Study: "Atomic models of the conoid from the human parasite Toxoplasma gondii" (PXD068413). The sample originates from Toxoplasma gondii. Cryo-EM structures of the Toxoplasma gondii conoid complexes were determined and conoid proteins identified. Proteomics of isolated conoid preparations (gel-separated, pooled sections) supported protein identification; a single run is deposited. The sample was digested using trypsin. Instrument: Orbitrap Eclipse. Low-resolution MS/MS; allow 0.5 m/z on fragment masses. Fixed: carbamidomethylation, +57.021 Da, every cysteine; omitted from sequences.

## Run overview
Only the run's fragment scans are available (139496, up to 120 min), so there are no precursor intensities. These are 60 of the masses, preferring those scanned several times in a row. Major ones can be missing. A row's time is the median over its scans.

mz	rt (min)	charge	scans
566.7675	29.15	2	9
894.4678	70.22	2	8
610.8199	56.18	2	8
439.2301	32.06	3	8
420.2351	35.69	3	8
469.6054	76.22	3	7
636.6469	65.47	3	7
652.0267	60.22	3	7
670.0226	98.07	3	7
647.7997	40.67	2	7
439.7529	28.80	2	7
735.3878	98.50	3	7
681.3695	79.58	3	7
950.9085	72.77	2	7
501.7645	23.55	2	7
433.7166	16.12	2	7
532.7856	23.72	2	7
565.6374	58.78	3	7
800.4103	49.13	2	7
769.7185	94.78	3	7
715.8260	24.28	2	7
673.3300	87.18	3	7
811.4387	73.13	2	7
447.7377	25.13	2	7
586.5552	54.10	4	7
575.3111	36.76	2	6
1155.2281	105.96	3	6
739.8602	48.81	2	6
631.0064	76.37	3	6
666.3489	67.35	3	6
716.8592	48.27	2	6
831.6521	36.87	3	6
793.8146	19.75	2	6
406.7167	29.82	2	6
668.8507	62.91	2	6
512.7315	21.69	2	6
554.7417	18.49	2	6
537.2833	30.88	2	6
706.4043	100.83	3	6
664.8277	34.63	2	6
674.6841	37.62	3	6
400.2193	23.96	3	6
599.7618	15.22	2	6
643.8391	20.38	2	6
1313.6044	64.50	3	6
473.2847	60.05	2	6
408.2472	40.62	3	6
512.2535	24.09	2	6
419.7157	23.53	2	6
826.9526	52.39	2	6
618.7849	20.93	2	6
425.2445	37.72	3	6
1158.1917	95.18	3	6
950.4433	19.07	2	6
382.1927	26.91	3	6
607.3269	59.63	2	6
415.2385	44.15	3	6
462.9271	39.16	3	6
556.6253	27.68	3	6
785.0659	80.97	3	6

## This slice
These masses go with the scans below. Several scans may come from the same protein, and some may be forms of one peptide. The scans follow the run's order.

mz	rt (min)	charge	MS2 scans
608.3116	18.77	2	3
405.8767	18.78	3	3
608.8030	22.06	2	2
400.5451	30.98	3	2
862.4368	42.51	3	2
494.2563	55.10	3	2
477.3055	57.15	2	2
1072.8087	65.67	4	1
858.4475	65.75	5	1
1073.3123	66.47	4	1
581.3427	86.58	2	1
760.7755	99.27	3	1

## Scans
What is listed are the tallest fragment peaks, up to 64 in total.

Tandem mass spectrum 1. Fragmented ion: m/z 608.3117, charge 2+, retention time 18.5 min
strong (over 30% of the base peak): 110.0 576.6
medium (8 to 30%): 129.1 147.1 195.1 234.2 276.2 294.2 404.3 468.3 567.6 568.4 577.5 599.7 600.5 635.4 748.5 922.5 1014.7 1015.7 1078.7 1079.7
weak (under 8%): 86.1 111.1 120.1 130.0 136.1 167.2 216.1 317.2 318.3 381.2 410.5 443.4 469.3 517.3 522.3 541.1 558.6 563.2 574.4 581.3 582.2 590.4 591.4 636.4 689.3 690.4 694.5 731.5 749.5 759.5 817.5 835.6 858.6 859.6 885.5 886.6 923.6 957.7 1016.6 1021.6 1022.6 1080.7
Fragment assignments: [(195.1, "b2"), (599.7, "parent-H2O(2+)"), (294.2, "b3"), (468.3, "y4"), (635.4, "b6"), (234.2, "y2"), (129.1, "y1-H2O"), (748.5, "b7"), (1078.7, "y10"), (147.1, "y1"), (922.5, "y8"), (1079.7, "y10 isotope"), (276.2, "b3-H2O"), (923.6, "y8 isotope"), (381.2, "y3"), (522.3, "b5"), (749.5, "b7 isotope"), (581.3, "y5"), (731.5, "b7-NH3"), (469.3, "y4 isotope"), (636.4, "b6 isotope"), (86.1, "imm L/I"), (817.5, "b8-H2O"), (694.5, "y6"), (835.6, "b8"), (1021.6, "y9"), (167.2, "a2")]
Candidates:
  HGVNNLLSM(ox)SK | confident, 99%
Protein: RRM domain-containing protein (TGRH88_074660, A0A7J6K568)

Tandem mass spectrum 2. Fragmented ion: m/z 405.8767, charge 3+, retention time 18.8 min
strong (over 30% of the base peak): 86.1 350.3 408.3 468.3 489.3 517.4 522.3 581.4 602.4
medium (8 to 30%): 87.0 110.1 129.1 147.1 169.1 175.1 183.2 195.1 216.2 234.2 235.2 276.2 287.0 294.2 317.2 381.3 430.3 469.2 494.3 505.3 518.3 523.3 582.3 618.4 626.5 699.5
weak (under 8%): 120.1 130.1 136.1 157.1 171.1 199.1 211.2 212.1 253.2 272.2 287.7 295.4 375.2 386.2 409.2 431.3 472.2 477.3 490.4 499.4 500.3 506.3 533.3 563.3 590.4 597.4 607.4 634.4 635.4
The same neutral mass as scan 1, at another charge and at about the same time. The peaks in common include scan 1's b3, b5, b6, y1, y2, y3, y4 and y5.
Fragment assignments: [(86.1, "imm L/I"), (522.3, "b5"), (468.3, "y4"), (581.4, "y5"), (408.3, "b4"), (523.3, "b5 isotope"), (110.1, "imm H"), (234.2, "y2"), (294.2, "b3"), (195.1, "b2"), (129.1, "y1-H2O"), (469.2, "y4 isotope"), (276.2, "b3-H2O"), (582.3, "y5 isotope"), (216.2, "y2-H2O"), (381.3, "y3"), (618.4, "b6-NH3"), (147.1, "y1"), (635.4, "b6"), (563.3, "y5-H2O")]
Candidates:
  HGVNNLLSM(ox)SK | confident, 99%
Protein: RRM domain-containing protein (TGRH88_074660, A0A7J6K568)

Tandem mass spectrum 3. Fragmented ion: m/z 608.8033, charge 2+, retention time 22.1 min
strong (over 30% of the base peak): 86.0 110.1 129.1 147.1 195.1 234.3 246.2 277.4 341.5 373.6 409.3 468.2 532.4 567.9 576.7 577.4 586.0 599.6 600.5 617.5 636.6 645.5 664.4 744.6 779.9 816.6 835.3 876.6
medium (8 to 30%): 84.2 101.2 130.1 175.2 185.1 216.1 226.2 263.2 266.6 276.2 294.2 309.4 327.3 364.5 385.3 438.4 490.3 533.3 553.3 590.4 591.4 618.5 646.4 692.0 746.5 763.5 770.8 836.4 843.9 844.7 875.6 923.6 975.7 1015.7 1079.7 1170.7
Relative to scan 1, the neutral mass is about 0.98 Da heavier. Recurring here: that scan's b2, b3, y1, y2 and y4.
Fragment assignments: [(129.1, "y1-H2O"), (86.0, "imm L/I"), (195.1, "b2"), (147.1, "y1"), (234.3, "y2"), (468.2, "y4"), (599.6, "parent-H2O(2+)"), (409.3, "b4"), (294.2, "b3"), (1079.7, "y10"), (216.1, "y2-H2O"), (276.2, "b3-H2O"), (923.6, "y8")]
Candidates:
  HGVN(deam)NLLSM(ox)SK | leaning, 80%
  HGVNN(deam)LLSM(ox)SK | doubtful, 15%
Positional isomers that this scan does not fully resolve.
Protein: RRM domain-containing protein (TGRH88_074660, A0A7J6K568)

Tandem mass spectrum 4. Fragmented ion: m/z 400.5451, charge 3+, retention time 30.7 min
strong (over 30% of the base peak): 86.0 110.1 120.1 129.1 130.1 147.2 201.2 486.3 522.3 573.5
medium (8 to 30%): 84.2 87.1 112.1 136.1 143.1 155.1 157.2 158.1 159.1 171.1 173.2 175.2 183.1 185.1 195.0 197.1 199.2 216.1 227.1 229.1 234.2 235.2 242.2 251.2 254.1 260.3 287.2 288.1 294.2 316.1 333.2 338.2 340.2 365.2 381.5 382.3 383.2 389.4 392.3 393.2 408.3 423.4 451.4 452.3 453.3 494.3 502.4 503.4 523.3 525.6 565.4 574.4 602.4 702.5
Against scan 2, the neutral mass is about 15.99 Da lighter. The peaks in common include that scan's b3, b4, b5, y1 and y2. Shifted by that mass: that scan's y3 to 365.2, y4 to 452.3, y5 to 565.4.
Fragment assignments: [(86.0, "imm L/I"), (147.2, "y1"), (522.3, "b5"), (129.1, "y1-H2O"), (110.1, "imm H"), (234.2, "y2"), (503.4, "y9(2+)"), (565.4, "y5"), (294.2, "b3"), (408.3, "b4"), (452.3, "y4"), (365.2, "y3"), (523.3, "b5 isotope")]
Candidates:
  HGVNNLLSMSK | confident, 99%
Protein: RRM domain-containing protein (TGRH88_074660, A0A7J6K568)

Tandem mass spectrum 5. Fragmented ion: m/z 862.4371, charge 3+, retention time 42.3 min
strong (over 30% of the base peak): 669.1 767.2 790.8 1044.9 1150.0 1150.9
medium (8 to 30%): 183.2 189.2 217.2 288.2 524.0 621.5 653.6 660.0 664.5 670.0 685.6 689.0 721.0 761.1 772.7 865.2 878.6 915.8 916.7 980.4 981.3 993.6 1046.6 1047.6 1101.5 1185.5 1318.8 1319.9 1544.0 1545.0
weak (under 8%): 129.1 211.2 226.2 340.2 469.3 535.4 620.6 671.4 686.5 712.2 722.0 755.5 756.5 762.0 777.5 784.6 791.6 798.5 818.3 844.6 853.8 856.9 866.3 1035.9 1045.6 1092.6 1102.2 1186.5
Fragment assignments: [(767.2, "y21(3+)"), (1150.0, "y21(2+)"), (790.8, "y22(3+)"), (1044.9, "y19(2+)"), (217.2, "b2"), (980.4, "y18(2+)"), (915.8, "y17(2+)"), (1101.5, "y20(2+)"), (1318.8, "y12"), (865.2, "y16(2+)"), (1185.5, "y22(2+)"), (660.0, "y12(2+)"), (772.7, "y14(2+)"), (664.5, "y6"), (878.6, "y8"), (1545.0, "y14 isotope"), (189.2, "a2"), (288.2, "b3"), (993.6, "y9"), (1544.0, "y14"), (1319.9, "y12 isotope"), (756.5, "b7"), (535.4, "y5"), (777.5, "y7"), (1092.6, "y10")]
Candidates:
  SEAPLEETGKPKPEVDTLETSATR | confident, 99%
Protein: RRM domain-containing protein (TGRH88_074660, A0A7J6K568)

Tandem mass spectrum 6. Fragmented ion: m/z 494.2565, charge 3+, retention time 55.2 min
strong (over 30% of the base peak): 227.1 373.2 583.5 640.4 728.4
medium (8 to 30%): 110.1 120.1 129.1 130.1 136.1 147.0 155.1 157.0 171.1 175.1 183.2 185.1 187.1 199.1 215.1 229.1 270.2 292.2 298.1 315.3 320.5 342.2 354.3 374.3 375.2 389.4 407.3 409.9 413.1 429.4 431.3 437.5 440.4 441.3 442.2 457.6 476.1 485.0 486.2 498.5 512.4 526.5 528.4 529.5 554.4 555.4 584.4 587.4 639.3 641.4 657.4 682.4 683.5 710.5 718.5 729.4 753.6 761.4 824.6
Fragment assignments: [(373.2, "y3"), (640.4, "y6"), (583.5, "y5 or y11(2+)"), (728.4, "b7"), (657.4, "b6"), (641.4, "y6 isotope"), (753.6, "y7"), (431.3, "b4"), (215.1, "b2"), (129.1, "y1-H2O"), (729.4, "b7 isotope"), (374.3, "y3 isotope"), (528.4, "b5"), (824.6, "y8"), (639.3, "b6-H2O"), (498.5, "b10(2+)")]
Candidates:
  VDTDPEALGPLPEK | confident, 99%
Protein: RRM domain-containing protein (TGRH88_074660, A0A7J6K568)

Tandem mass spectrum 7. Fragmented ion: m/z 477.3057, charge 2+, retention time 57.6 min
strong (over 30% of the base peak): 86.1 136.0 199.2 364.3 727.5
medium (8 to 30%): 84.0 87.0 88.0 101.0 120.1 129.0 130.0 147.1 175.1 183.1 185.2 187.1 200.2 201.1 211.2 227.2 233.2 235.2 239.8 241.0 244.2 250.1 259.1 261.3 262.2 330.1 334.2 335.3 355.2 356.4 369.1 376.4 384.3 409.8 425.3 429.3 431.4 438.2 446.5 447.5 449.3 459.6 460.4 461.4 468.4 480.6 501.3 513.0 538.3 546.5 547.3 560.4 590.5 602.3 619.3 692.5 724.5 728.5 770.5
Fragment assignments: no assignments
Candidates: unidentified

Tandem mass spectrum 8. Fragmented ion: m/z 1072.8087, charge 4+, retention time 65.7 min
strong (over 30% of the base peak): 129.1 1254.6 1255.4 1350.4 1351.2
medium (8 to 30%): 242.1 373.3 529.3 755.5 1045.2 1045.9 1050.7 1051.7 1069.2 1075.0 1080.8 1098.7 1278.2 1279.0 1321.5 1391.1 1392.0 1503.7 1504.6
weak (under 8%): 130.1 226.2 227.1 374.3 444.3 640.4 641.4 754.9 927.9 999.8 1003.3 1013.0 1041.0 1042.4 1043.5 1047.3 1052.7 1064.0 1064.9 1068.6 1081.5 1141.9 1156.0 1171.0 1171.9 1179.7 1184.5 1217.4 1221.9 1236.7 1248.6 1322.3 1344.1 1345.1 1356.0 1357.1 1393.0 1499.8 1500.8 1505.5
Fragment assignments: [(129.1, "y1-H2O"), (373.3, "y3"), (1050.7, "y10"), (1391.1, "y26(2+)"), (1503.7, "y28(2+)"), (1051.7, "y10 isotope"), (242.1, "b2"), (529.3, "b5"), (1098.7, "b10"), (640.4, "y6"), (1081.5, "b10-NH3"), (374.3, "y3 isotope"), (641.4, "y6 isotope")]
Candidates:
  LKSEAPLEETGKPKPEVDTLETSATRVDTDPEALGPLPEK | fairly confident, 90%
Protein: RRM domain-containing protein (TGRH88_074660, A0A7J6K568)

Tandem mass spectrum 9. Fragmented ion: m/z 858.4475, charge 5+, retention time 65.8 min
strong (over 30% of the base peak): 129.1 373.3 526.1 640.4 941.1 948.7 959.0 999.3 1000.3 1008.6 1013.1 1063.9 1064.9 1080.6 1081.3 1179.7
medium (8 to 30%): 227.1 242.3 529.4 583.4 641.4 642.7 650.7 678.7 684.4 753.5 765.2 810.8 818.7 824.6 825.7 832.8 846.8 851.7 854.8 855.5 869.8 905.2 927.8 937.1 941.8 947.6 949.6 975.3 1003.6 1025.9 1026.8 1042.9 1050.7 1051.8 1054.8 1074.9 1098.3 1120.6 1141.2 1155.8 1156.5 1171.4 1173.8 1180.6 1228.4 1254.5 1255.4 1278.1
The same neutral mass as scan 8, in a different charge state and at about the same time. Recurring here: scan 8's b2, b5, y3, y6 and y10.
Fragment assignments: [(1063.9, "y20(2+)"), (999.3, "y19(2+)"), (129.1, "y1-H2O"), (1080.6, "b30(3+) or b10-H2O"), (640.4, "y6"), (1179.7, "b33(3+)"), (948.7, "y18(2+)"), (373.3, "y3"), (1008.6, "b28(3+)"), (526.1, "y10(2+)"), (753.5, "y7"), (1050.7, "y10"), (824.6, "y8"), (242.3, "b2"), (905.2, "y17(2+)"), (1155.8, "b32(3+) or b11"), (765.2, "b21(3+)"), (1120.6, "y21(2+)"), (583.4, "y5"), (641.4, "y6 isotope"), (1054.8, "y20-H2O(2+)"), (1025.9, "b19(2+)"), (975.3, "b18(2+)"), (825.7, "y8 isotope"), (937.1, "b26(3+)"), (1051.8, "y10 isotope"), (1228.4, "y23(2+)"), (869.8, "y16(2+)"), (1278.1, "y24(2+) or y36(3+)"), (1098.3, "y31(3+)"), (529.4, "b5"), (927.8, "y26(3+)"), (1141.2, "y32(3+)")]
Candidates:
  LKSEAPLEETGKPKPEVDTLETSATRVDTDPEALGPLPEK | confident, 99%
Protein: RRM domain-containing protein (TGRH88_074660, A0A7J6K568)

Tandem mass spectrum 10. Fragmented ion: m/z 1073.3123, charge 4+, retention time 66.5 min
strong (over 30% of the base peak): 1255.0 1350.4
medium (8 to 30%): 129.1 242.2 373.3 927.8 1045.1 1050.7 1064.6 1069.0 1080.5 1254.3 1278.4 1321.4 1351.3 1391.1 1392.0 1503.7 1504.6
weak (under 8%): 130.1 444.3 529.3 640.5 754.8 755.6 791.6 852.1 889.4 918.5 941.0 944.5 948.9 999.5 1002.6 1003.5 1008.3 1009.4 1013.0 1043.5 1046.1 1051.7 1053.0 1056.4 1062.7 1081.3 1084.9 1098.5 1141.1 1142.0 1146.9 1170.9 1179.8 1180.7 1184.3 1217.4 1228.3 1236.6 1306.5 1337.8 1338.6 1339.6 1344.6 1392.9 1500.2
Fragment assignments: [(1254.3, "y35(3+)"), (129.1, "y1-H2O"), (1080.5, "b10-H2O or b30(3+)"), (1391.1, "y26(2+)"), (1503.7, "y28(2+)"), (373.3, "y3"), (242.2, "b2"), (1064.6, "y30(3+)"), (927.8, "y26(3+)"), (1050.7, "y10"), (1051.7, "y10 isotope"), (529.3, "b5"), (1170.9, "y22(2+)"), (640.5, "y6"), (1228.3, "y23(2+)"), (1146.9, "b21(2+)"), (1098.5, "b10")]
Candidates:
  LKSEAPLEETGKPKPEVDTLETSATRVDTDPEALGPLPEK via the M+2 peak | fairly confident, 90%
Protein: RRM domain-containing protein (TGRH88_074660, A0A7J6K568)

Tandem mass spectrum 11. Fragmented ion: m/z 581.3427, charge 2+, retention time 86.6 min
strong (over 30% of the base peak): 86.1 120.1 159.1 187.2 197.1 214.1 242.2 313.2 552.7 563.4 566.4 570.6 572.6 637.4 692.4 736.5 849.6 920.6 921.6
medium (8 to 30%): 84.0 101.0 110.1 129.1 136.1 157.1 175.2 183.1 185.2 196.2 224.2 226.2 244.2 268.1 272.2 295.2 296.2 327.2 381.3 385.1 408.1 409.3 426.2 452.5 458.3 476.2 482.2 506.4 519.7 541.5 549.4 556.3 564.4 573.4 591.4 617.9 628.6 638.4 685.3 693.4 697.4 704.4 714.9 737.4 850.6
Fragment assignments: [(86.1, "imm L/I"), (736.5, "y6"), (572.6, "parent-H2O(2+)"), (920.6, "y8"), (120.1, "imm F"), (637.4, "y5"), (849.6, "y7"), (566.4, "y4"), (214.1, "a2"), (242.2, "b2"), (313.2, "b3"), (921.6, "y8 isotope"), (409.3, "b4-NH3"), (175.2, "y1"), (737.4, "y6 isotope"), (638.4, "y5 isotope"), (850.6, "y7 isotope"), (296.2, "b3-NH3"), (224.2, "b2-H2O"), (101.0, "a1"), (426.2, "b4"), (295.2, "b3-H2O"), (549.4, "y4-NH3")]
Candidates:
  QLALVAPFFR | confident, 99%
Protein: Sec7 domain-containing protein (TGME49_232190, A0A125YQ40)

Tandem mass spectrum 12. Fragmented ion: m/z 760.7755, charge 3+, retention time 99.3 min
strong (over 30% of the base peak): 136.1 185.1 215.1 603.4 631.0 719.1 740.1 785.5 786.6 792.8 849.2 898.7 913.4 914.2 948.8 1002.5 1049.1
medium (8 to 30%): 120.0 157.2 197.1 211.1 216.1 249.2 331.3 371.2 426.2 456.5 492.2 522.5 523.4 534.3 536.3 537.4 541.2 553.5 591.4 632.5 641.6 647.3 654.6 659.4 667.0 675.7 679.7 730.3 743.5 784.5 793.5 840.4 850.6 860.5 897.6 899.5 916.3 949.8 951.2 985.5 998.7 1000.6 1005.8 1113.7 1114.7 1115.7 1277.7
Fragment assignments: [(948.8, "y19(2+)"), (913.4, "y18(2+) or b9-H2O"), (792.8, "y16(2+)"), (849.2, "y17(2+)"), (1049.1, "y21(2+)"), (719.1, "y15(2+)"), (185.1, "b2"), (675.7, "y14(2+)"), (120.0, "imm F"), (730.3, "y8"), (632.5, "b12-H2O(2+)"), (641.6, "b12(2+)"), (784.5, "y9-NH3"), (331.3, "y3")]
Candidates:
  SPSLAQLFSPRPVVAGALASLAK | confident, 99%
Protein: Sec7 domain-containing protein (TGME49_232190, A0A125YQ40)

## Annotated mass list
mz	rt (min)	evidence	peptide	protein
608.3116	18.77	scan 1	HGVNNLLSM(ox)SK	RRM domain-containing protein (A0A7J6K568)
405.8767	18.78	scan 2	HGVNNLLSM(ox)SK	RRM domain-containing protein (A0A7J6K568)
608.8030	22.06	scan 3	HGVN(deam)NLLSM(ox)SK (site uncertain)	RRM domain-containing protein (A0A7J6K568)
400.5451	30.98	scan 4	HGVNNLLSMSK	RRM domain-containing protein (A0A7J6K568)
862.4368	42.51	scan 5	SEAPLEETGKPKPEVDTLETSATR	RRM domain-containing protein (A0A7J6K568)
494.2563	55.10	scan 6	VDTDPEALGPLPEK	RRM domain-containing protein (A0A7J6K568)
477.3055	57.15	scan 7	unassigned	-
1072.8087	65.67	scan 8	LKSEAPLEETGKPKPEVDTLETSATRVDTDPEALGPLPEK	RRM domain-containing protein (A0A7J6K568)
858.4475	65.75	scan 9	LKSEAPLEETGKPKPEVDTLETSATRVDTDPEALGPLPEK	RRM domain-containing protein (A0A7J6K568)
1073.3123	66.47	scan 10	LKSEAPLEETGKPKPEVDTLETSATRVDTDPEALGPLPEK via the M+2 peak	RRM domain-containing protein (A0A7J6K568)
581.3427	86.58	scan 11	QLALVAPFFR	Sec7 domain-containing protein (A0A125YQ40)
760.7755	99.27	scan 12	SPSLAQLFSPRPVVAGALASLAK	Sec7 domain-containing protein (A0A125YQ40)

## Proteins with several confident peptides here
- Scans 1, 2, 3, 4, 5, 6, 8, 9 and 10: 4 peptides of RRM domain-containing protein (TGRH88_074660, A0A7J6K568). These scans cover residues 71-81 and 94-133 of its 142 residues.
- Scans 11 and 12: 2 peptides of Sec7 domain-containing protein (TGME49_232190, A0A125YQ40). These scans cover residues 294-316 and 1978-1987 of its 3294 residues.